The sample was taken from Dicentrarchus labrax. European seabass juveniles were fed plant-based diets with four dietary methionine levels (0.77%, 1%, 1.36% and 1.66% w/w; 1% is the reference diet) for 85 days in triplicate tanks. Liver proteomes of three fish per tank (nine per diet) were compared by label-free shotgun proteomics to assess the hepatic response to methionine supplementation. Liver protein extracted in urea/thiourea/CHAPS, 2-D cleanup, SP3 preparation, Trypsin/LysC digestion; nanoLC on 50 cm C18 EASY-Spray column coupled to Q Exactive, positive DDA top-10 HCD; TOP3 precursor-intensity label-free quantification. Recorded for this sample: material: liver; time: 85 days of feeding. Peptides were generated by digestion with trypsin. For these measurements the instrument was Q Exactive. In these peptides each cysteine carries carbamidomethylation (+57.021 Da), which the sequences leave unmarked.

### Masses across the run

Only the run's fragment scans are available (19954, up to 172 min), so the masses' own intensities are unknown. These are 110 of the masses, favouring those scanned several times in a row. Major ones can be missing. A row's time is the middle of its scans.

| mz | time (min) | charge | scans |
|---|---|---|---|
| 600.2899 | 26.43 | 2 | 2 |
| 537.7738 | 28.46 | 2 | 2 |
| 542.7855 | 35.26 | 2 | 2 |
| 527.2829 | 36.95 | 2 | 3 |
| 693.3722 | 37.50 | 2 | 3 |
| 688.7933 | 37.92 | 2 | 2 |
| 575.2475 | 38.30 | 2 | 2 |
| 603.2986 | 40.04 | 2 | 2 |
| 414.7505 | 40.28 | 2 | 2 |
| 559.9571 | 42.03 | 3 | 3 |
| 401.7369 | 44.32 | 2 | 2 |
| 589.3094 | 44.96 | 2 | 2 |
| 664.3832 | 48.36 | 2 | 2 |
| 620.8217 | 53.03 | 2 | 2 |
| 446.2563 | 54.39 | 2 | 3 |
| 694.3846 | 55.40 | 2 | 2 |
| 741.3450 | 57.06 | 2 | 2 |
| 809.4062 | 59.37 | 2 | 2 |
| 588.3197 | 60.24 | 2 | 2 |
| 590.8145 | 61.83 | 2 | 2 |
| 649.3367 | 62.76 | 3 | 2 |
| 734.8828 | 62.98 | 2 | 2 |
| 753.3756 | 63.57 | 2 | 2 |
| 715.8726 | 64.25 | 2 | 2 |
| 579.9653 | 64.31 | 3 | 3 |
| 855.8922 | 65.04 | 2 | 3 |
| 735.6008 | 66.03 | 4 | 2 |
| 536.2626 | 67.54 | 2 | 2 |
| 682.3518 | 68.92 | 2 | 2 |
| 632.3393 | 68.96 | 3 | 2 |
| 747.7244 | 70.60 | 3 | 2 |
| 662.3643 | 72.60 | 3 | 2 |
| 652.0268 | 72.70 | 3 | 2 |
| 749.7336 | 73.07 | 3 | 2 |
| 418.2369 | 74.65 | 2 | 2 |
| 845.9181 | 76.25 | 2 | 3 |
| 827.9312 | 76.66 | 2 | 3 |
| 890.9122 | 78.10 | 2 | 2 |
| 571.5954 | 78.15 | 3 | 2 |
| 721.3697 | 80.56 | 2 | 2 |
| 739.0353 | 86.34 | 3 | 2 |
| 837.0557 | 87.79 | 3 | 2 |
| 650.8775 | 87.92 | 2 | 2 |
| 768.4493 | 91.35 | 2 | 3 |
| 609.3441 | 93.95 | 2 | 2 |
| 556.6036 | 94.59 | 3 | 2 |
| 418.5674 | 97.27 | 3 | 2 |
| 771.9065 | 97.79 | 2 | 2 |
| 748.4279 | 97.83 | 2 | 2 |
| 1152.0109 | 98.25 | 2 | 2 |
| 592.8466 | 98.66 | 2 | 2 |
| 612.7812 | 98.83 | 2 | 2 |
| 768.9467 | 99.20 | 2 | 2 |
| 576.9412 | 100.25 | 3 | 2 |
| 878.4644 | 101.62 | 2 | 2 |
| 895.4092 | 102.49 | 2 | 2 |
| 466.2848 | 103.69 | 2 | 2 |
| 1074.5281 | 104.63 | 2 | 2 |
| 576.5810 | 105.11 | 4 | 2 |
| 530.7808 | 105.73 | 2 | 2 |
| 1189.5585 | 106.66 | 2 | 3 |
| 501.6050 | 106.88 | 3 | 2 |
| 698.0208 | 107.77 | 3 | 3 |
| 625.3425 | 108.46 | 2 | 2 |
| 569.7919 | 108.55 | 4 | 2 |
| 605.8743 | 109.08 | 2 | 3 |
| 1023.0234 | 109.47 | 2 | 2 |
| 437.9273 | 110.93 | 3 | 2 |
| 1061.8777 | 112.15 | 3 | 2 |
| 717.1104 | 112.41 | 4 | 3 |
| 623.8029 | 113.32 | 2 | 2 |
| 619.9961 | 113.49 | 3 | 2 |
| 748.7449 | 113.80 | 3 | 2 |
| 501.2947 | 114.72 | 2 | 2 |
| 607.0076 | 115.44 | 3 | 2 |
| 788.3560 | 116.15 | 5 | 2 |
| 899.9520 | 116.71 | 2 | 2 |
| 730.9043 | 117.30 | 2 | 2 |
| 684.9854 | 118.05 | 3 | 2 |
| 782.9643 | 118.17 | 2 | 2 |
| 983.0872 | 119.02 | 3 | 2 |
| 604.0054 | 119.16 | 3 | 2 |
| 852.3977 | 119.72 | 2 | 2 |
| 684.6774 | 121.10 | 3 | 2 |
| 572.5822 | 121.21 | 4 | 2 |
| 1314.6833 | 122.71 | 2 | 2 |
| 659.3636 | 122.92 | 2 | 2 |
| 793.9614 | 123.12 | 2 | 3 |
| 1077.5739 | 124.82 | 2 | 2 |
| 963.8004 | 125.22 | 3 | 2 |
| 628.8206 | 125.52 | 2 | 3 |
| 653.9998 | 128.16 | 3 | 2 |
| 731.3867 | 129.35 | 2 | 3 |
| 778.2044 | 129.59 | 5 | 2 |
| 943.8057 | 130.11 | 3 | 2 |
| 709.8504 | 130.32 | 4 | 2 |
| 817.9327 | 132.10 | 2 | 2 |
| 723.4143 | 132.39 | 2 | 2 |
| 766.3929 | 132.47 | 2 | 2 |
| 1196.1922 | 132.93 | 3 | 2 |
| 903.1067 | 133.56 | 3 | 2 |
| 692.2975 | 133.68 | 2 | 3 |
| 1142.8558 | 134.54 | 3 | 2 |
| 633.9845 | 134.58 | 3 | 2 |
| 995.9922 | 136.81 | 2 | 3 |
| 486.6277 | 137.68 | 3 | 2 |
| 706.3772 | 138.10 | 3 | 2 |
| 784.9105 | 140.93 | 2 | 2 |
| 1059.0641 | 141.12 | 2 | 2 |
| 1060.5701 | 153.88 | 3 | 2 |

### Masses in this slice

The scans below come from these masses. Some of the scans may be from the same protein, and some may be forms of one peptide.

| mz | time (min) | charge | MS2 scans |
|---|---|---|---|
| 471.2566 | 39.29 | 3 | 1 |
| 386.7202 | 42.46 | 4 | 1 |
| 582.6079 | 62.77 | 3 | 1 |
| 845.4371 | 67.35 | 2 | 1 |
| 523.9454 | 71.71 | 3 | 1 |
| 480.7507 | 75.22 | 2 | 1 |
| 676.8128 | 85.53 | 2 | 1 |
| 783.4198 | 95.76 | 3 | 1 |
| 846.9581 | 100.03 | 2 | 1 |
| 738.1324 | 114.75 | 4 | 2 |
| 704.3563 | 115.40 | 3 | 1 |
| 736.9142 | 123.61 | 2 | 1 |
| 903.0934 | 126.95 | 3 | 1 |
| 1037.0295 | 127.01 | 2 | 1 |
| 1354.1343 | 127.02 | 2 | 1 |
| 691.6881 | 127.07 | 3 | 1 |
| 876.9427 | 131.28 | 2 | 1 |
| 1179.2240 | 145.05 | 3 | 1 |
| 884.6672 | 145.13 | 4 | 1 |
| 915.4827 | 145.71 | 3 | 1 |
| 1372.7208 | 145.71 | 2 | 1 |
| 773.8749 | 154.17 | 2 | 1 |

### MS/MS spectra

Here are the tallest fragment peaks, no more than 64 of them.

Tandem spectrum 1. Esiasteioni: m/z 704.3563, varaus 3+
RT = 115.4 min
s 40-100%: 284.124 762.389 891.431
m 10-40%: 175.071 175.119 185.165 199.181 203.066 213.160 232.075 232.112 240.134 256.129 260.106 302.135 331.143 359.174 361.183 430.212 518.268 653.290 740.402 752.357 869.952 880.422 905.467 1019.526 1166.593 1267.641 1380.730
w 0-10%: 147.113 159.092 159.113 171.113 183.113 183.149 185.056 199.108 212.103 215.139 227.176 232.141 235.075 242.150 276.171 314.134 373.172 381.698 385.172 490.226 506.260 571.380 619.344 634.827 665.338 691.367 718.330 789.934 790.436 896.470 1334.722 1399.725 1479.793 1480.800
Top candidate: DSVACVVLTFKEPFGTQGR (confidence 99%)
Peak labels: {"762.389": "y7", "284.124": "b3-H2O", "891.431": "y8", "185.165": "internal VL-CO", "1267.641": "y11", "331.143": "internal VAC", "213.160": "internal VL", "1019.526": "y9", "1166.593": "y10", "1380.730": "y12", "203.066": "b2", "175.071": "a2", "232.075": "internal AC", "175.119": "y1", "905.467": "y16^2", "260.106": "internal CV", "302.135": "b3", "518.268": "y5", "869.952": "y15^2", "232.112": "internal CV-CO", "359.174": "internal CVV", "430.212": "internal VACV", "740.402": "y13^2", "276.171": "internal FK", "171.113": "internal VA", "1480.800": "y13 M+1", "1479.793": "y13", "790.436": "y14^2 M+1", "373.172": "b4", "665.338": "y6", "185.056": "b2-H2O", "506.260": "internal TFKE", "789.934": "y14^2", "232.141": "y2", "896.470": "y16-H2O^2", "381.698": "y7^2", "215.139": "internal LT"}

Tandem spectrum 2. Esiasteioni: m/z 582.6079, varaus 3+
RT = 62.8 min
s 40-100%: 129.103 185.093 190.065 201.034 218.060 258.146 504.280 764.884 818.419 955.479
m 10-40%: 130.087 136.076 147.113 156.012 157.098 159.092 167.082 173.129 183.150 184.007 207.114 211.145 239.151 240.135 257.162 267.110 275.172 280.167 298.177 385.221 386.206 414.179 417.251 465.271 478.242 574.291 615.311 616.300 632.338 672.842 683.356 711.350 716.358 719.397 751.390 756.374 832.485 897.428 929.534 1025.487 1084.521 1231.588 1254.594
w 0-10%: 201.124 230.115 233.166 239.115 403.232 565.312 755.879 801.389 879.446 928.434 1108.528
Top candidate: GCPSLFEHWQTQQK (confidence 99%)
Peak labels: {"218.060": "b2", "129.103": "y1-H2O", "764.884": "y12^2", "818.419": "y6", "955.479": "y7", "185.093": "internal PS", "190.065": "a2", "504.280": "y4", "258.146": "y2-NH3", "711.350": "internal PSLFEH", "280.167": "internal PSL-H2O", "716.358": "y11^2", "157.098": "internal PS-CO", "167.082": "internal PS-H2O", "147.113": "y1", "298.177": "internal PSL", "632.338": "y5", "1084.521": "y8", "1231.588": "y9", "130.087": "y1-NH3", "257.162": "y2-H2O", "672.842": "y10^2", "275.172": "y2", "173.129": "internal SL-CO", "159.092": "immonium W", "574.291": "internal PSLFE", "616.300": "y9^2", "478.242": "y7^2", "615.311": "y5-NH3", "386.206": "y3-NH3", "414.179": "internal FEH", "385.221": "y3-H2O", "267.110": "internal EH", "756.374": "y12-NH3^2", "201.124": "internal SL", "801.389": "y6-NH3", "403.232": "y3", "755.879": "y12-H2O^2", "230.115": "internal QT", "239.115": "internal EH-CO"}

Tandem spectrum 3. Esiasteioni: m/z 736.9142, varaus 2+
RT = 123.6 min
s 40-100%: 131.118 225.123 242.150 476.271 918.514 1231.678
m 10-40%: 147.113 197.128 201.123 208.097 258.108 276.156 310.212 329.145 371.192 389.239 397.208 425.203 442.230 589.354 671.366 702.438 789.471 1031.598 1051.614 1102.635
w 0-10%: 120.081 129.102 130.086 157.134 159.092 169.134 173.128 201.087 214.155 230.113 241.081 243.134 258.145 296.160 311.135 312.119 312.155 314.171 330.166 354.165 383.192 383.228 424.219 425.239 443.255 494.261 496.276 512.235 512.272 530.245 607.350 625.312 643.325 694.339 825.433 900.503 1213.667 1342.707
Top candidate: LQEAIESLLSLEK (confidence 99%)
Peak labels: {"242.150": "b2", "918.514": "y8", "1231.678": "y11", "476.271": "y4", "225.123": "b2-NH3", "789.471": "y7", "1102.635": "y10", "1031.598": "y9", "371.192": "b3", "589.354": "y5", "442.230": "b4", "329.145": "internal QEA", "201.123": "internal SL", "671.366": "y12-H2O^2", "425.203": "b4-NH3", "258.108": "internal QE", "276.156": "y2", "702.438": "y6", "147.113": "y1", "389.239": "y3", "900.503": "y8-H2O", "314.171": "internal EAI", "129.102": "y1-H2O", "214.155": "a2", "330.166": "internal IES", "1213.667": "y11-H2O", "258.145": "y2-H2O", "243.134": "internal IE", "312.155": "internal IES-H2O", "1342.707": "y12-NH3", "201.087": "internal EA", "354.165": "b3-NH3", "130.086": "y1-NH3", "424.219": "b4-H2O", "311.135": "internal QEA-H2O", "296.160": "internal EAI-H2O", "230.113": "internal QE-CO", "173.128": "internal SL-CO"}

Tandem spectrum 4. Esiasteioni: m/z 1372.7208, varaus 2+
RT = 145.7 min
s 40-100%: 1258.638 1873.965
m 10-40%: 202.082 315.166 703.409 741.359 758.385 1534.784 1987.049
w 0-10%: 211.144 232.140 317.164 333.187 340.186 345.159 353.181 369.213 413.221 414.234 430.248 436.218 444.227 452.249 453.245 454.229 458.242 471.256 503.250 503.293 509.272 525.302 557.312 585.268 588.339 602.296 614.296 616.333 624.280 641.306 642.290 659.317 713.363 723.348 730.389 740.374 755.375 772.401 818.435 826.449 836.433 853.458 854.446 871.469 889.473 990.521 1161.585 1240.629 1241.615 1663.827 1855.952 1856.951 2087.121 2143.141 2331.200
Top candidate: SNLVGMGVIPLEYLPGNTADSLGLTGR (confidence 99%)
Peak labels: {"1873.965": "y18", "1258.638": "y13", "703.409": "y7", "315.166": "b3", "758.385": "b8", "1987.049": "y19", "1534.784": "y15", "741.359": "b8-NH3", "202.082": "b2", "642.290": "b7-NH3", "659.317": "b7", "740.374": "b8-H2O", "871.469": "b9", "503.293": "y5", "1663.827": "y16", "2143.141": "y21", "854.446": "b9-NH3", "641.306": "b7-H2O", "345.159": "internal VGMG", "1856.951": "y18-NH3", "340.186": "internal PLE", "853.458": "b9-H2O", "414.234": "b4", "730.389": "a8", "602.296": "b6", "585.268": "b6-NH3", "503.250": "internal PLEY", "616.333": "internal PLEYL", "471.256": "b5", "1161.585": "y12", "333.187": "y3", "2331.200": "y23", "990.521": "y10", "818.435": "y8", "1241.615": "y13-NH3", "1855.952": "b18", "454.229": "b5-NH3", "889.473": "y9", "453.245": "b5-H2O", "232.140": "y2", "211.144": "internal IP", "1240.629": "y13-H2O"}

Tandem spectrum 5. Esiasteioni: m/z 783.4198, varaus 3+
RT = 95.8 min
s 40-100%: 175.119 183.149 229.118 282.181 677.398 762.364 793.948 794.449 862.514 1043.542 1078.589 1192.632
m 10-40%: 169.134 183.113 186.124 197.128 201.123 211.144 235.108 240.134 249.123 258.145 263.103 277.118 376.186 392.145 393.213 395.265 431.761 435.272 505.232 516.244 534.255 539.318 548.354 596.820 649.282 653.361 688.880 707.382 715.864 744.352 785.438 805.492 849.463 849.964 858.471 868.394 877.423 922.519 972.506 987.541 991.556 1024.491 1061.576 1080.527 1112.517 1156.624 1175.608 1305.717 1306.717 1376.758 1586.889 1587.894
Top candidate: IDFEKEPIAINSEGKEIFLR (confidence 99%)
Peak labels: {"1192.632": "y10", "794.449": "y14^2 M+1", "862.514": "y7", "793.948": "y14^2", "1078.589": "y9", "677.398": "y5", "1043.542": "b9", "229.118": "b2", "762.364": "b6", "175.119": "y1", "282.181": "internal PIA", "183.149": "internal PI-CO", "548.354": "y4", "991.556": "y8", "240.134": "internal EK-H2O", "435.272": "y3", "1175.608": "y10-NH3", "277.118": "internal FE", "1376.758": "y12", "1306.717": "y11 M+1", "1305.717": "y11", "376.186": "b3", "201.123": "a2", "534.255": "internal FEKE", "688.880": "y12^2", "249.123": "internal FE-CO", "1587.894": "y14 M+1", "211.144": "internal PI", "858.471": "y15^2", "849.964": "y15-NH3^2", "744.352": "b6-H2O", "1586.889": "y14", "596.820": "y10^2", "258.145": "internal EK", "263.103": "internal DF", "235.108": "internal DF-CO", "505.232": "b4", "922.519": "y16^2", "849.463": "y15-H2O^2", "707.382": "y18^3", "972.506": "b8", "392.145": "internal DFE", "805.492": "y6", "186.124": "internal GK", "785.438": "y14-NH3^2", "653.361": "y11^2", "431.761": "y7^2", "1156.624": "b10", "395.265": "internal PIAI"}

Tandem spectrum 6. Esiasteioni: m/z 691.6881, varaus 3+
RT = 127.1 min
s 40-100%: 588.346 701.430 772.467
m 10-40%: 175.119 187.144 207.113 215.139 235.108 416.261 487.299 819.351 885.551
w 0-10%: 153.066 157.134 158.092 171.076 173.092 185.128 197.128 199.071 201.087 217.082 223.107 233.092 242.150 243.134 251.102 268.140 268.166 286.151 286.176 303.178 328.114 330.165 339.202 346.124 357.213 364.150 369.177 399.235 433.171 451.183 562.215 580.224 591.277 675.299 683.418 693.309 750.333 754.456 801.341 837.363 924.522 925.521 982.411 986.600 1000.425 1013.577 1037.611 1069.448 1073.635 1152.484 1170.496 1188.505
Top candidate: YAESELGSYSTIALTALQR (confidence 99%)
Peak labels: {"772.467": "y7", "588.346": "y5", "701.430": "y6", "487.299": "y4", "207.113": "a2", "416.261": "y3", "235.108": "b2", "885.551": "y8", "175.119": "y1", "187.144": "internal TI-CO", "215.139": "internal TI", "819.351": "b8-H2O", "303.178": "y2", "754.456": "y7-H2O", "986.600": "y9", "364.150": "b3", "157.134": "internal IA-CO", "837.363": "b8", "1073.635": "y10", "693.309": "b6", "286.151": "y2-NH3", "580.224": "b5", "1170.496": "b11-H2O", "185.128": "internal IA", "268.166": "internal TIA-H2O", "201.087": "internal AE", "982.411": "b9-H2O", "683.418": "y6-H2O", "217.082": "internal ES", "197.128": "internal TI-H2O", "233.092": "internal SY-H2O", "286.176": "internal TIA", "562.215": "b5-H2O", "399.235": "y3-NH3", "173.092": "internal TA", "1069.448": "b10-H2O", "328.114": "internal ESE-H2O", "1000.425": "b9", "242.150": "internal LQ", "451.183": "b4", "433.171": "b4-H2O", "243.134": "internal EL", "330.165": "internal SEL", "223.107": "internal SY-CO", "750.333": "b7", "199.071": "internal ES-H2O", "675.299": "b6-H2O", "158.092": "y1-NH3", "251.102": "internal SY", "357.213": "internal ALTA", "346.124": "internal ESE", "1188.505": "b11"}

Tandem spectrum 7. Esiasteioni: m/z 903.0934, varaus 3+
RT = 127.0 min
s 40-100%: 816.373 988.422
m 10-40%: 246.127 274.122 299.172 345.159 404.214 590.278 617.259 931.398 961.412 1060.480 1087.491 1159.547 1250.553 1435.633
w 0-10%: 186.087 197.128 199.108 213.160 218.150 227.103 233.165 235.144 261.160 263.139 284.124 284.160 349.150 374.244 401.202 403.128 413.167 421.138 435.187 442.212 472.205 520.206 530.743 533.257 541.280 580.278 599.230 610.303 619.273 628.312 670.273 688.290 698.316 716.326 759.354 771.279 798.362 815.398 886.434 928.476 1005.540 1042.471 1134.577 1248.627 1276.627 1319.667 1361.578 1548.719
Top candidate: CIAPVSMSDVVLGQYVGDPEGEGEAK (confidence 99%)
Peak labels: {"816.373": "y8", "988.422": "y10", "246.127": "a2", "1087.491": "y11", "274.122": "b2", "961.412": "b9", "345.159": "b3", "590.278": "y6", "1060.480": "b10", "1250.553": "y12", "617.259": "internal PVSMSD", "404.214": "y4", "299.172": "internal LGQ", "1435.633": "y14", "1159.547": "b11", "931.398": "y9", "541.280": "b5", "186.087": "internal GQ", "218.150": "y2", "413.167": "internal PEGE", "815.398": "y16-H2O^2", "349.150": "internal GQY", "798.362": "y8-H2O", "227.103": "internal PE", "599.230": "internal PEGEGE", "235.144": "internal YV-CO", "628.312": "b6", "1042.471": "b10-H2O", "1548.719": "y15", "610.303": "b6-H2O", "284.160": "internal PVS", "263.139": "internal YV", "197.128": "internal PV", "1361.578": "y13-NH3", "213.160": "internal VL", "533.257": "y5", "759.354": "b7", "284.124": "internal PEG", "421.138": "internal SMSD", "435.187": "internal YVGD", "401.202": "internal SDVV", "442.212": "b4", "199.108": "internal PE-CO"}

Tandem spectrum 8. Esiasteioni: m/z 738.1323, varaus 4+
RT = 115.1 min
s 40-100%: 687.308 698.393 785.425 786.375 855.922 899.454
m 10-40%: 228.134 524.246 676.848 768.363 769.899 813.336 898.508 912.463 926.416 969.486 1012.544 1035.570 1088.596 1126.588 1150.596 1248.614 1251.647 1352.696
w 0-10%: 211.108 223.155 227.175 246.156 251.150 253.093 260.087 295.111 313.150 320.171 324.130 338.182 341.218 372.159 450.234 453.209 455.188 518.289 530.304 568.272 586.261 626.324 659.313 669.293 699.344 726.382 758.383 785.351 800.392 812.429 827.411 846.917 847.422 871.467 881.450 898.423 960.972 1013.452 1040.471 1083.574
Top candidate: SIHDAYVLLNLGDSVTTDHISPAGNIAR (confidence 99%)
Peak labels: {"785.425": "y8", "786.375": "b7", "899.454": "b8", "698.393": "y7", "855.922": "y17^2", "687.308": "b6", "228.134": "internal LN", "898.508": "y9", "1035.570": "y10", "524.246": "b5", "769.899": "y15^2", "1352.696": "y13", "1150.596": "y11", "1251.647": "y12", "1126.588": "b10", "1012.544": "b9", "768.363": "b7-H2O", "969.486": "y19^2", "676.848": "y13^2", "912.463": "y18^2", "827.411": "y16^2", "659.313": "a6", "341.218": "internal LLN", "453.209": "b4", "253.093": "internal HD", "450.234": "b8^2", "518.289": "y10^2", "758.383": "a7", "530.304": "y5", "881.450": "b8-H2O", "960.972": "y19-NH3^2", "847.422": "y17-H2O^2 M+1", "669.293": "b6-H2O", "338.182": "b3", "726.382": "y14^2", "455.188": "internal TTDH", "260.087": "internal GDS", "626.324": "y12^2", "846.917": "y17-H2O^2", "324.130": "internal HDA", "227.175": "internal LL", "251.150": "internal IH", "223.155": "internal IH-CO", "313.150": "internal SPAG", "320.171": "b3-H2O", "246.156": "y2", "871.467": "a8"}

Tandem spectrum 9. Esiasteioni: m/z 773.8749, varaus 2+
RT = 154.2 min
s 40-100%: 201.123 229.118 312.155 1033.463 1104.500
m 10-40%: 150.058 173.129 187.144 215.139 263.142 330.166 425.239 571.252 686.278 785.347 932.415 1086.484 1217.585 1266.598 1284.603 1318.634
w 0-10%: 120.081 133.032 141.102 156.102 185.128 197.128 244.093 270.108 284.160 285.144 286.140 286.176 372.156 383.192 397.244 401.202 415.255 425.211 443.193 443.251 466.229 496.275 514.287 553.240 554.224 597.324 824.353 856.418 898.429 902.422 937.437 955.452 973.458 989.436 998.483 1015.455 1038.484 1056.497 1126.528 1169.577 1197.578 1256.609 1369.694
Top candidate: ISELEVEDENEIK (confidence 75%)
Peak labels: {"201.123": "b2", "1104.500": "y9", "312.155": "b3-H2O", "330.166": "b3", "425.239": "b4-H2O", "1217.585": "y10", "173.129": "a2", "1086.484": "y9-H2O", "443.251": "b4", "415.255": "a4"}

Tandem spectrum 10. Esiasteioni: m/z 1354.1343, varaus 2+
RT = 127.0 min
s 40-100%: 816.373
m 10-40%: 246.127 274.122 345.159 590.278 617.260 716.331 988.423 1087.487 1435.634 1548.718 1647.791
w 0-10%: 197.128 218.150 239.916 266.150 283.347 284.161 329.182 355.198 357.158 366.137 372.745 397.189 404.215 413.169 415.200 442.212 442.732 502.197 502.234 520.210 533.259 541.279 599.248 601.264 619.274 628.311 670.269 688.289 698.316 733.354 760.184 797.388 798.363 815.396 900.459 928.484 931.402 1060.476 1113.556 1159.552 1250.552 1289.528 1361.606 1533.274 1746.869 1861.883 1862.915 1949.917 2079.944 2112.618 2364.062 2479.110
The same neutral mass as scan 7, at another charge and at about the same time. Recurring here: scan 7's y6, y8, y9, y10, y11, y12, y14 and y15.
Top candidate: CIAPVSMSDVVLGQYVGDPEGEGEAK (confidence 99%)
Peak labels: {"816.373": "y8", "246.127": "a2", "1435.634": "y14", "274.122": "b2", "988.423": "y10", "345.159": "b3", "1548.718": "y15", "590.278": "y6", "617.260": "internal PVSMSD", "1647.791": "y16", "1087.487": "y11", "404.215": "y4", "1250.552": "y12", "284.161": "internal PVS", "931.402": "y9", "815.396": "y16-H2O^2", "798.363": "y8-H2O", "218.150": "y2", "266.150": "internal PVS-H2O", "197.128": "internal PV", "541.279": "b5", "1060.476": "b10", "502.234": "internal PVSMS", "1861.883": "y18", "1159.552": "b11", "1746.869": "y17", "442.212": "b4", "413.169": "internal PEGE", "329.182": "y3-H2O", "2079.944": "y20", "533.259": "y5", "355.198": "internal APVS", "628.311": "b6", "415.200": "internal PVSM"}

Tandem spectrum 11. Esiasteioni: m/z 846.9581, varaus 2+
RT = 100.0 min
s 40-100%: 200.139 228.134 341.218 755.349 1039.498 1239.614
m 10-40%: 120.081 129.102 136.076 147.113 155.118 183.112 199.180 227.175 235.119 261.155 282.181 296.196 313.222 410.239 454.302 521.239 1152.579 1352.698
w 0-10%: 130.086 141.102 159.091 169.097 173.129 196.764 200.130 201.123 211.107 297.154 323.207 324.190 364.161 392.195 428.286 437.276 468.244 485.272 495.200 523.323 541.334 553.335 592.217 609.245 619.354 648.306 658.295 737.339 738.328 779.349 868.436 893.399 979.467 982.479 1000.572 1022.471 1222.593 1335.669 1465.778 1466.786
Top candidate: NLLLSIGNLPHEMNK (confidence 99%)
Peak labels: {"341.218": "b3", "755.349": "y6", "228.134": "b2", "200.139": "a2", "1239.614": "y11", "1039.498": "y9", "1352.698": "y12", "1152.579": "y10", "313.222": "a3", "183.112": "internal LS-H2O", "199.180": "internal LL-CO", "147.113": "y1", "227.175": "internal LL", "129.102": "y1-H2O", "261.155": "y2", "521.239": "y4", "454.302": "b4", "235.119": "internal PH", "658.295": "y5", "737.339": "y6-H2O", "1222.593": "y11-NH3", "392.195": "y3", "173.129": "internal LS-CO", "738.328": "y6-NH3", "364.161": "internal PHE", "868.436": "y7", "323.207": "b3-H2O", "523.323": "b5-H2O", "324.190": "b3-NH3", "201.123": "internal LS", "982.479": "y8", "609.245": "internal PHEMN", "437.276": "b4-NH3", "1466.786": "y13 M+1", "495.200": "internal PHEM", "541.334": "b5", "1022.471": "y9-NH3", "211.107": "b2-NH3", "1335.669": "y12-NH3", "1465.778": "y13", "130.086": "y1-NH3"}

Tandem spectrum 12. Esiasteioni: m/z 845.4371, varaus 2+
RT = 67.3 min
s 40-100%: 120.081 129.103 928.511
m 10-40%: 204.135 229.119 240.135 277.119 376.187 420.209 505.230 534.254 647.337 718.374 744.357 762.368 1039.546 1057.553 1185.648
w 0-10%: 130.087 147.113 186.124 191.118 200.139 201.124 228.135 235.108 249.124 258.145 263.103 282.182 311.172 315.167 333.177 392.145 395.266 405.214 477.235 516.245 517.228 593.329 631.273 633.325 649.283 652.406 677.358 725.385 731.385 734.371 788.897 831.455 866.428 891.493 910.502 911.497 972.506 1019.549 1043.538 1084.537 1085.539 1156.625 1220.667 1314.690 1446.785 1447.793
Relative to scan 5, the neutral mass is about 658.38 Da lighter. The peaks in common include scan 5's b2, b3, b4, b6, b8, b9 and b10. Shifted by that mass: scan 5's y6 to 147.113 (y1 here), y7 to 204.135 (y2 here), y8 to 333.177 (y3 here), y9 to 420.209 (y4 here), y10 to 534.254 (y5 here).
Top candidate: IDFEKEPIAINSEGK (confidence 99%)
Peak labels: {"928.511": "y9", "120.081": "immonium F", "129.103": "y1-H2O", "534.254": "y5", "762.368": "b6", "1057.553": "y10", "204.135": "y2", "718.374": "y7", "240.135": "internal EK-H2O", "229.119": "b2", "376.187": "b3", "505.230": "b4", "1185.648": "y11", "744.357": "b6-H2O", "647.337": "y6", "1039.546": "y10-H2O", "277.119": "internal FE", "420.209": "y4", "1043.538": "b9", "392.145": "internal DFE", "731.385": "y13^2", "200.139": "internal IN-CO", "235.108": "internal DF-CO", "147.113": "y1", "315.167": "y3-H2O", "282.182": "internal PIA", "593.329": "y11^2", "972.506": "b8", "633.325": "b5", "477.235": "a4", "516.245": "y5-H2O", "910.502": "y9-H2O", "258.145": "internal EK", "831.455": "y8", "1156.625": "b10", "201.124": "a2", "788.897": "y14^2", "1314.690": "y12", "333.177": "y3", "130.087": "y1-NH3", "228.135": "internal IN", "395.266": "internal PIAI", "186.124": "y2-H2O", "263.103": "internal DF", "517.228": "y5-NH3", "249.124": "internal FE-CO", "405.214": "internal FEK", "734.371": "a6"}

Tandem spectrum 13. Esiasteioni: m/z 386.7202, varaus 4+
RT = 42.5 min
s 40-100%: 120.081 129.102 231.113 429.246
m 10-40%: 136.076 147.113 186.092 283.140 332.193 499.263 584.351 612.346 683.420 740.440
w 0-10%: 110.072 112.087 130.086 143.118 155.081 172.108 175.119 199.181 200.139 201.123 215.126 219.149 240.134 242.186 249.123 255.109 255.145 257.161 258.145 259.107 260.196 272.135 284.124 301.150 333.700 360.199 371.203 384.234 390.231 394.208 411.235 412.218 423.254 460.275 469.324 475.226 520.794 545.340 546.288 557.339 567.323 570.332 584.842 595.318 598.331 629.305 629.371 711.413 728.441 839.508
Top candidate: EFVDRLNLKPGQK (confidence 99%)
Peak labels: {"129.102": "y1-H2O", "120.081": "immonium F", "429.246": "y4", "283.140": "internal PGQ", "499.263": "internal DRLN", "332.193": "y3", "147.113": "y1", "598.331": "b10-NH3^2", "130.086": "y1-NH3", "215.126": "y4^2", "258.145": "y2-NH3", "249.123": "a2", "412.218": "y4-NH3", "423.254": "y11^3", "411.235": "y4-H2O", "257.161": "y2-H2O", "371.203": "internal VDR", "584.842": "y10^2", "259.107": "b2-H2O", "384.234": "internal RLN", "557.339": "y5", "390.231": "y10^3", "629.305": "b5-H2O", "112.087": "immonium R-NH3"}

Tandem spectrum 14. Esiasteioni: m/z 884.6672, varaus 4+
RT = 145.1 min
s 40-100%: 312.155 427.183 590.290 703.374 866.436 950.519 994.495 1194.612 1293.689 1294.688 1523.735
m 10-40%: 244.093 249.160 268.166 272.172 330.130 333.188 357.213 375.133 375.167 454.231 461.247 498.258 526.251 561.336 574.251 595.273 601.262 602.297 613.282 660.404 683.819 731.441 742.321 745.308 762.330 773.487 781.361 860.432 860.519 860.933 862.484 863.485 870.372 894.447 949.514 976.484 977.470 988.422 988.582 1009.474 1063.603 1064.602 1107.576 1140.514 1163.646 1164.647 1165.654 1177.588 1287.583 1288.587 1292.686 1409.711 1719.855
Top candidate: ATIANMCPEYGATAAFFPVDDVSIQYLEQTGR (confidence 90%)
Peak labels: {"866.436": "y7", "994.495": "y8", "1194.612": "y10", "703.374": "y6", "427.183": "internal PVDD", "590.290": "y5", "1294.688": "y11 M+1", "1293.689": "y11", "1523.735": "y13", "312.155": "internal PVD", "268.166": "b3-H2O", "461.247": "y4", "1719.855": "y15", "1107.576": "y9", "333.188": "y3", "977.470": "y8-NH3", "860.933": "y15^2 M+1", "988.422": "b9", "526.251": "internal PVDDV", "762.330": "b7", "602.297": "b6", "860.432": "y15^2", "613.282": "internal PVDDVS", "357.213": "b4", "454.231": "b5-NH3", "330.130": "internal VDD", "745.308": "b7-NH3", "1177.588": "y10-NH3", "976.484": "y8-H2O"}

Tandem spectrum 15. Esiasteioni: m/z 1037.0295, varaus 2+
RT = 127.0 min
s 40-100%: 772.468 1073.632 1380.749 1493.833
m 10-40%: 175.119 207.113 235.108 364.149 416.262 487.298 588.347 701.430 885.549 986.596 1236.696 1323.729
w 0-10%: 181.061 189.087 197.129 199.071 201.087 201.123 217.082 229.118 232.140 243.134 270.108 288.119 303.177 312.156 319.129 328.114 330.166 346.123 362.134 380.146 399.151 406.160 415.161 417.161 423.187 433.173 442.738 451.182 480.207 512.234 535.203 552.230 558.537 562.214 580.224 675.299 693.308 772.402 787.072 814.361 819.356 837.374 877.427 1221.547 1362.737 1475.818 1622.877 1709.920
Same neutral mass as scan 6, at another charge and at about the same time. The peaks in common include that scan's y3, y4, y5, y6, y7, y8, y9 and y10.
Top candidate: YAESELGSYSTIALTALQR (confidence 99%)
Peak labels: {"1380.749": "y13", "1493.833": "y14", "1073.632": "y10", "772.468": "y7", "1236.696": "y11", "1323.729": "y12", "235.108": "b2", "588.347": "y5", "885.549": "y8", "986.596": "y9", "701.430": "y6", "487.298": "y4", "207.113": "a2", "364.149": "b3", "175.119": "y1", "416.262": "y3", "1709.920": "y16", "451.182": "b4", "217.082": "internal ES", "562.214": "b5-H2O", "433.173": "b4-H2O", "1622.877": "y15", "330.166": "internal SEL", "1362.737": "y13-H2O", "328.114": "internal ESE-H2O", "199.071": "internal ES-H2O", "580.224": "b5", "417.161": "internal AESE", "303.177": "y2", "201.087": "internal AE", "288.119": "internal AES", "346.123": "internal ESE", "552.230": "a5", "312.156": "internal SEL-H2O", "1475.818": "y14-H2O", "270.108": "internal AES-H2O", "243.134": "internal EL", "693.308": "b6", "675.299": "b6-H2O", "819.356": "b8-H2O", "423.187": "a4", "189.087": "internal ST"}

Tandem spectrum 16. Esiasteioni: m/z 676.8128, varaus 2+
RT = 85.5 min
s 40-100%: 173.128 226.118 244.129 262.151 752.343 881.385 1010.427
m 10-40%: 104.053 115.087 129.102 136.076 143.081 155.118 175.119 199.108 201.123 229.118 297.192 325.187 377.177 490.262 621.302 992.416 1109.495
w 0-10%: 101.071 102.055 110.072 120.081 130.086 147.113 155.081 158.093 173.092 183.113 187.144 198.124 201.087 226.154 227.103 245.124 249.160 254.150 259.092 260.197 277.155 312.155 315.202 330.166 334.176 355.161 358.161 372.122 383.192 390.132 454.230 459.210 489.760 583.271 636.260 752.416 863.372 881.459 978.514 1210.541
Top candidate: AATVEEMMLDSR (confidence 99%)
Peak labels: {"262.151": "y2", "1010.427": "y8", "226.118": "b3-H2O", "881.385": "y7", "173.128": "internal TV-CO", "752.343": "y6", "244.129": "b3", "621.302": "y5", "143.081": "b2", "201.123": "internal TV", "325.187": "b4-H2O", "490.262": "y4", "1109.495": "y9", "115.087": "a2", "377.177": "y3", "104.053": "immonium M", "175.119": "y1", "992.416": "y8-H2O", "229.118": "internal VE", "183.113": "internal TV-H2O", "1210.541": "y10", "372.122": "internal EEM-H2O", "259.092": "internal EE", "330.166": "internal TVE", "173.092": "internal AT", "454.230": "b5-H2O", "155.081": "internal AT-H2O", "390.132": "internal EEM", "312.155": "internal TVE-H2O", "358.161": "internal VEE", "102.055": "immonium E", "158.093": "y1-NH3", "583.271": "b6-H2O", "245.124": "y2-NH3", "459.210": "internal TVEE"}

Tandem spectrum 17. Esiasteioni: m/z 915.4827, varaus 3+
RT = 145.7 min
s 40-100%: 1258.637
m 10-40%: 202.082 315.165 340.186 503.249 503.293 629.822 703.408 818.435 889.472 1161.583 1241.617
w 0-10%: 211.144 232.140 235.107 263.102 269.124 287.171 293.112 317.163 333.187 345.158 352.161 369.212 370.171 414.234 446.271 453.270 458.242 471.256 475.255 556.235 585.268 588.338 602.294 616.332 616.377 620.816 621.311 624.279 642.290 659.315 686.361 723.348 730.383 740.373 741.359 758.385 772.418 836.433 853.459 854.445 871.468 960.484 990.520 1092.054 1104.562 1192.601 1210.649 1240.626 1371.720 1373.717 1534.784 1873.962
The same neutral mass as scan 4, at another charge and at about the same time. Recurring here: that scan's y7, y8, y9, y10, y12, y13, y15 and y18.
Top candidate: SNLVGMGVIPLEYLPGNTADSLGLTGR (confidence 99%)
Peak labels: {"1258.637": "y13", "703.408": "y7", "202.082": "b2", "340.186": "internal PLE", "315.165": "b3", "629.822": "y13^2", "889.472": "y9", "503.249": "internal PLEY", "818.435": "y8", "503.293": "y5", "1161.583": "y12", "1241.617": "y13-NH3", "211.144": "internal IP", "871.468": "b9", "616.332": "internal PLEYL", "758.385": "b8", "990.520": "y10", "1240.626": "y13-H2O", "741.359": "b8-NH3", "1371.720": "y14", "1104.562": "y11", "269.124": "internal PGN", "333.187": "y3", "854.445": "b9-NH3", "414.234": "b4", "1534.784": "y15", "1210.649": "b12", "1873.962": "y18", "621.311": "y13-NH3^2", "345.158": "internal VGMG", "1373.717": "b13", "556.235": "internal PGNTAD", "616.377": "y6", "853.459": "b9-H2O", "620.816": "y13-H2O^2", "642.290": "b7-NH3", "232.140": "y2", "659.315": "b7", "740.373": "b8-H2O", "585.268": "b6-NH3", "602.294": "b6", "370.171": "internal PGNT", "471.256": "b5", "446.271": "y4", "287.171": "a3", "686.361": "y14^2", "453.270": "internal IPLE", "293.112": "internal EY"}

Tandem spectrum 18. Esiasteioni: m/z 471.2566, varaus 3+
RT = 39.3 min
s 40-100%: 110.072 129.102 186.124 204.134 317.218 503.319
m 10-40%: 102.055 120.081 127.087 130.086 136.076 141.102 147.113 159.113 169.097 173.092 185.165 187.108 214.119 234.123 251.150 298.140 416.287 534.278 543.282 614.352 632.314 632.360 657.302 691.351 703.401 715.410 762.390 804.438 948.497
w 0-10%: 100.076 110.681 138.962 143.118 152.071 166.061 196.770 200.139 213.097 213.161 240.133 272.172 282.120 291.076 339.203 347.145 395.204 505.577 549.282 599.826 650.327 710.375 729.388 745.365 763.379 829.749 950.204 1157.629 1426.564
Top candidate: NVLHGSTAESVLGK (confidence 99%)
Peak labels: {"186.124": "a2", "204.134": "y2", "317.218": "y3", "503.319": "y5", "129.102": "y1-H2O", "110.072": "immonium H", "102.055": "immonium E", "632.360": "y6", "251.150": "internal LH", "147.113": "y1", "614.352": "y6-H2O", "691.351": "b7-H2O", "214.119": "b2", "130.086": "y1-NH3", "416.287": "y4", "187.108": "y2-NH3", "159.113": "y3^2", "948.497": "y10", "543.282": "y11^2", "534.278": "y11-H2O^2", "703.401": "y7", "173.092": "internal TA", "185.165": "internal VL-CO", "804.438": "y8", "762.390": "b8-H2O", "395.204": "internal LHGS", "599.826": "y12^2", "282.120": "internal HGS", "213.161": "internal VL", "763.379": "b8-NH3"}

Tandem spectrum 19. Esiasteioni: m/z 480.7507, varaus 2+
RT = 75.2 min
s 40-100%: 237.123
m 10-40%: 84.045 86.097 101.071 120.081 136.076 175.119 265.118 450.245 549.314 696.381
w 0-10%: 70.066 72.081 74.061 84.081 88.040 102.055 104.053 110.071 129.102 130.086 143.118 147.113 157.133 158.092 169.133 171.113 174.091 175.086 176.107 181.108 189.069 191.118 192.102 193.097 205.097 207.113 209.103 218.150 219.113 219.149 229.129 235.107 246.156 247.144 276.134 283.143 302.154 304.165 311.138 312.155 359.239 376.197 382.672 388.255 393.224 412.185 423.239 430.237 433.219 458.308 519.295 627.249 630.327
Top candidate: TYFVGFAR (confidence 99%)
Peak labels: {"237.123": "a2", "120.081": "immonium F", "696.381": "y6", "450.245": "y4", "265.118": "b2", "549.314": "y5", "136.076": "immonium Y", "175.119": "y1", "72.081": "immonium V", "219.149": "internal FV-CO", "74.061": "a1", "229.129": "y2-NH3", "304.165": "internal FVG", "283.143": "internal YF-CO", "433.219": "y4-NH3", "412.185": "b3", "191.118": "internal FA-CO", "247.144": "internal FV", "158.092": "y1-NH3", "219.113": "internal FA", "276.134": "internal GFA", "205.097": "internal GF", "246.156": "y2", "393.224": "y3", "376.197": "y3-NH3", "311.138": "internal YF"}

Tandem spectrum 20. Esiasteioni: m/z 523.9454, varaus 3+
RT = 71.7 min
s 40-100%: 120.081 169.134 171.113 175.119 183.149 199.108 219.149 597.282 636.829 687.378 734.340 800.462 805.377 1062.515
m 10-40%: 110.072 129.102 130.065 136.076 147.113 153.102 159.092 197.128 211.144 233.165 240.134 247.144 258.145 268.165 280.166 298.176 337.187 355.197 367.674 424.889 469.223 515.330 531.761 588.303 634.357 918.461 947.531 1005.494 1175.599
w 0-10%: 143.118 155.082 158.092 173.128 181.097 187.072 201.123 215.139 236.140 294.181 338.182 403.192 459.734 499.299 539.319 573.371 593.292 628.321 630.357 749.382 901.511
Top candidate: TPVPLGSLAHQMYR (confidence 99%)
Peak labels: {"183.149": "internal PL-CO", "1062.515": "y9", "199.108": "b2", "171.113": "a2", "734.340": "y5", "636.829": "y11^2", "805.377": "y6", "169.134": "internal PV-CO", "597.282": "y4", "175.119": "y1", "531.761": "y9^2", "110.072": "immonium H", "634.357": "b7-H2O", "298.176": "b3", "588.303": "y10^2", "211.144": "internal PL", "136.076": "immonium Y", "197.128": "internal PV", "1175.599": "y10", "469.223": "y3", "918.461": "y7", "1005.494": "y8", "268.165": "internal PLG", "355.197": "internal PLGS", "367.674": "y5^2", "280.166": "b3-H2O", "240.134": "internal LGS-H2O", "258.145": "internal LGS", "424.889": "y11^3", "338.182": "y2", "181.097": "b2-H2O", "201.123": "internal SL", "459.734": "y7^2", "173.128": "internal SL-CO", "294.181": "internal PVP", "628.321": "y11-NH3^2", "158.092": "y1-NH3", "403.192": "y6^2", "539.319": "internal PLGSLA"}

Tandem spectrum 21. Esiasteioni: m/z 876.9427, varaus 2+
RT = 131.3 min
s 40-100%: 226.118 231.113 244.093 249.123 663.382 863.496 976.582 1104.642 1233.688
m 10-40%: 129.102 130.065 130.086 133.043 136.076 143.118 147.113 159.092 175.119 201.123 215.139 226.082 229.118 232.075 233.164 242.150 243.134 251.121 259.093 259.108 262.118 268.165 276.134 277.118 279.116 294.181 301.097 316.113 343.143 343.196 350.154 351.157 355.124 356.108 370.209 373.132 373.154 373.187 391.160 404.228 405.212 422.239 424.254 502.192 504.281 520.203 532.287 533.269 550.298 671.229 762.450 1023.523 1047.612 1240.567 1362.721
Top candidate: EFNEEGALTVLQQFK (confidence 99%)
Peak labels: {"1104.642": "y10", "863.496": "y7", "663.382": "y5", "976.582": "y8", "249.123": "a2", "244.093": "internal NE", "1233.688": "y11", "201.123": "internal TV", "762.450": "y6", "226.082": "internal NE-H2O", "550.298": "y4", "533.269": "y4-NH3", "129.102": "y1-H2O", "373.154": "b3-H2O", "404.228": "y3-H2O", "294.181": "y2", "422.239": "y3", "259.108": "b2-H2O", "391.160": "b3", "147.113": "y1", "355.124": "internal NEE-H2O", "405.212": "y3-NH3", "532.287": "y4-H2O", "370.209": "internal LQQ", "1047.612": "y9", "242.150": "internal LQ", "277.118": "b2", "130.086": "y1-NH3", "373.132": "internal NEE", "259.093": "internal EE", "1362.721": "y12", "502.192": "b4-H2O", "520.203": "b4", "262.118": "internal FN", "276.134": "internal QF", "215.139": "internal LT", "316.113": "internal EEG", "343.196": "internal GALT"}

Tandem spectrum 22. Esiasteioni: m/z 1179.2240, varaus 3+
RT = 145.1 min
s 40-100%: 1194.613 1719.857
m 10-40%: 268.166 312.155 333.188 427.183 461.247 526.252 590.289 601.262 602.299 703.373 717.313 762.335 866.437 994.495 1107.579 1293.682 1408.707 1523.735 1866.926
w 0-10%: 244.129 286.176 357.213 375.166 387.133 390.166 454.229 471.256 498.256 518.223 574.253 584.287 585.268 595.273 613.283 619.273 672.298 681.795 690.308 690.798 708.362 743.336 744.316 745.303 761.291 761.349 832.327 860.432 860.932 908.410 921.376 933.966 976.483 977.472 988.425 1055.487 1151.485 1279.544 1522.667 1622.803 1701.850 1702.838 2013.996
The same neutral mass as scan 14, at another charge and at about the same time. Recurring here: that scan's y7, y8, y9, y10, y11, y13, y15 and y15^2.
Top candidate: ATIANMCPEYGATAAFFPVDDVSIQYLEQTGR (confidence 99%)
Peak labels: {"1719.857": "y15", "1194.613": "y10", "994.495": "y8", "427.183": "internal PVDD", "866.437": "y7", "590.289": "y5", "1523.735": "y13", "461.247": "y4", "703.373": "y6", "1408.707": "y12", "1107.579": "y9", "1293.682": "y11", "1866.926": "y16", "312.155": "internal PVD", "602.299": "b6", "333.188": "y3", "762.335": "b7", "526.252": "internal PVDDV", "268.166": "b3-H2O", "1622.803": "y14", "977.472": "y8-NH3", "860.932": "y15^2 M+1", "745.303": "b7-NH3", "357.213": "b4", "1702.838": "y15-NH3", "585.268": "b6-NH3", "613.283": "internal PVDDVS", "390.166": "internal PEY", "744.316": "b7-H2O", "1151.485": "b10", "860.432": "y15^2", "454.229": "b5-NH3", "584.287": "b6-H2O", "988.425": "b9", "2013.996": "y17", "286.176": "b3", "1701.850": "y15-H2O", "471.256": "b5", "244.129": "internal ATA", "518.223": "internal PEYGA", "1279.544": "b12", "976.483": "y8-H2O", "619.273": "internal PEYGAT", "933.966": "y16^2", "1522.667": "b15", "387.133": "internal CPE"}

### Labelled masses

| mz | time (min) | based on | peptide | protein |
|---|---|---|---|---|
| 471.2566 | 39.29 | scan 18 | NVLHGSTAESVLGK | mttp |
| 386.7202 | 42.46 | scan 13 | EFVDRLNLKPGQK | pmt |
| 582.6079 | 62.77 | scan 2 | GCPSLFEHWQTQQK | mttp |
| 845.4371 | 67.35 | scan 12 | IDFEKEPIAINSEGK | Cytoplasmic aconitate hydratase (A0A8C4E7S4) |
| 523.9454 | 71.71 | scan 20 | TPVPLGSLAHQMYR | hibadhb |
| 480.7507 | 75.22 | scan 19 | TYFVGFAR | Glucose-6-phosphate 1-dehydrogenase (A0A8C4NZR9) |
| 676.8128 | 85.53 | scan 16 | AATVEEMMLDSR | pmt |
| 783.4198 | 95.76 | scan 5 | IDFEKEPIAINSEGKEIFLR | Cytoplasmic aconitate hydratase (A0A8C4E7S4) |
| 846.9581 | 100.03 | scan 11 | NLLLSIGNLPHEMNK | mttp |
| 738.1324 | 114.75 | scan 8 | SIHDAYVLLNLGDSVTTDHISPAGNIAR | Cytoplasmic aconitate hydratase (A0A8C4E7S4) |
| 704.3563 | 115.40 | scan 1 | DSVACVVLTFKEPFGTQGR | Glucose-6-phosphate 1-dehydrogenase (A0A8C4NZR9) |
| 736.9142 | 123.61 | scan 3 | LQEAIESLLSLEK | psmd12 |
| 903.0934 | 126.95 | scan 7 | CIAPVSMSDVVLGQYVGDPEGEGEAK | Glucose-6-phosphate 1-dehydrogenase (A0A8C4NZR9) |
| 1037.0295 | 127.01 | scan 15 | YAESELGSYSTIALTALQR | mttp |
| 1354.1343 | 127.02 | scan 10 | CIAPVSMSDVVLGQYVGDPEGEGEAK | Glucose-6-phosphate 1-dehydrogenase (A0A8C4NZR9) |
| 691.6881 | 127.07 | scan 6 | YAESELGSYSTIALTALQR | mttp |
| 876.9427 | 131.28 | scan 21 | EFNEEGALTVLQQFK | RRM domain-containing protein (A0A8C4DVD7) |
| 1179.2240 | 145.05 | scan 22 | ATIANMCPEYGATAAFFPVDDVSIQYLEQTGR | a variant or close relative of Cytoplasmic aconitate hydratase (A0A8C4E7S4) |
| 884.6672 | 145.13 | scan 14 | ATIANMCPEYGATAAFFPVDDVSIQYLEQTGR | a variant or close relative of Cytoplasmic aconitate hydratase (A0A8C4E7S4) |
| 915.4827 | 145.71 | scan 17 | SNLVGMGVIPLEYLPGNTADSLGLTGR | Cytoplasmic aconitate hydratase (A0A8C4E7S4) |
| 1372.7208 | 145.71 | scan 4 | SNLVGMGVIPLEYLPGNTADSLGLTGR | Cytoplasmic aconitate hydratase (A0A8C4E7S4) |
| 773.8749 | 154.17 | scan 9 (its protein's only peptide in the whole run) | ISELEVEDENEIK (uncertain) | Cyclin-D-binding Myb-like transcription factor 1 (A0A8C4HA48), if the peptide is right (rests on one peptide) |

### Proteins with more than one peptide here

- Scans 1, 7, 10 and 19: 3 peptides of Glucose-6-phosphate 1-dehydrogenase (A0A8C4NZR9). These scans cover residues 92-99, 255-273 and 321-346 of its 542 residues.
- Scans 2, 6, 11, 15 and 18: 4 peptides of Vitellogenin domain-containing protein (mttp, A0A8C4GF82). These scans cover residues 102-115, 302-315, 494-512 and 561-575 of its 888 residues.
- Scans 4, 5, 8, 12, 14, 17 and 22: 5 peptides of Cytoplasmic aconitate hydratase (A0A8C4E7S4) or of its close relatives.
- Scans 13 and 16: 2 peptides of phosphoethanolamine N-methyltransferase (pmt, A0A8C4F0C1). These scans cover residues 22-33 and 277-289 of its 496 residues.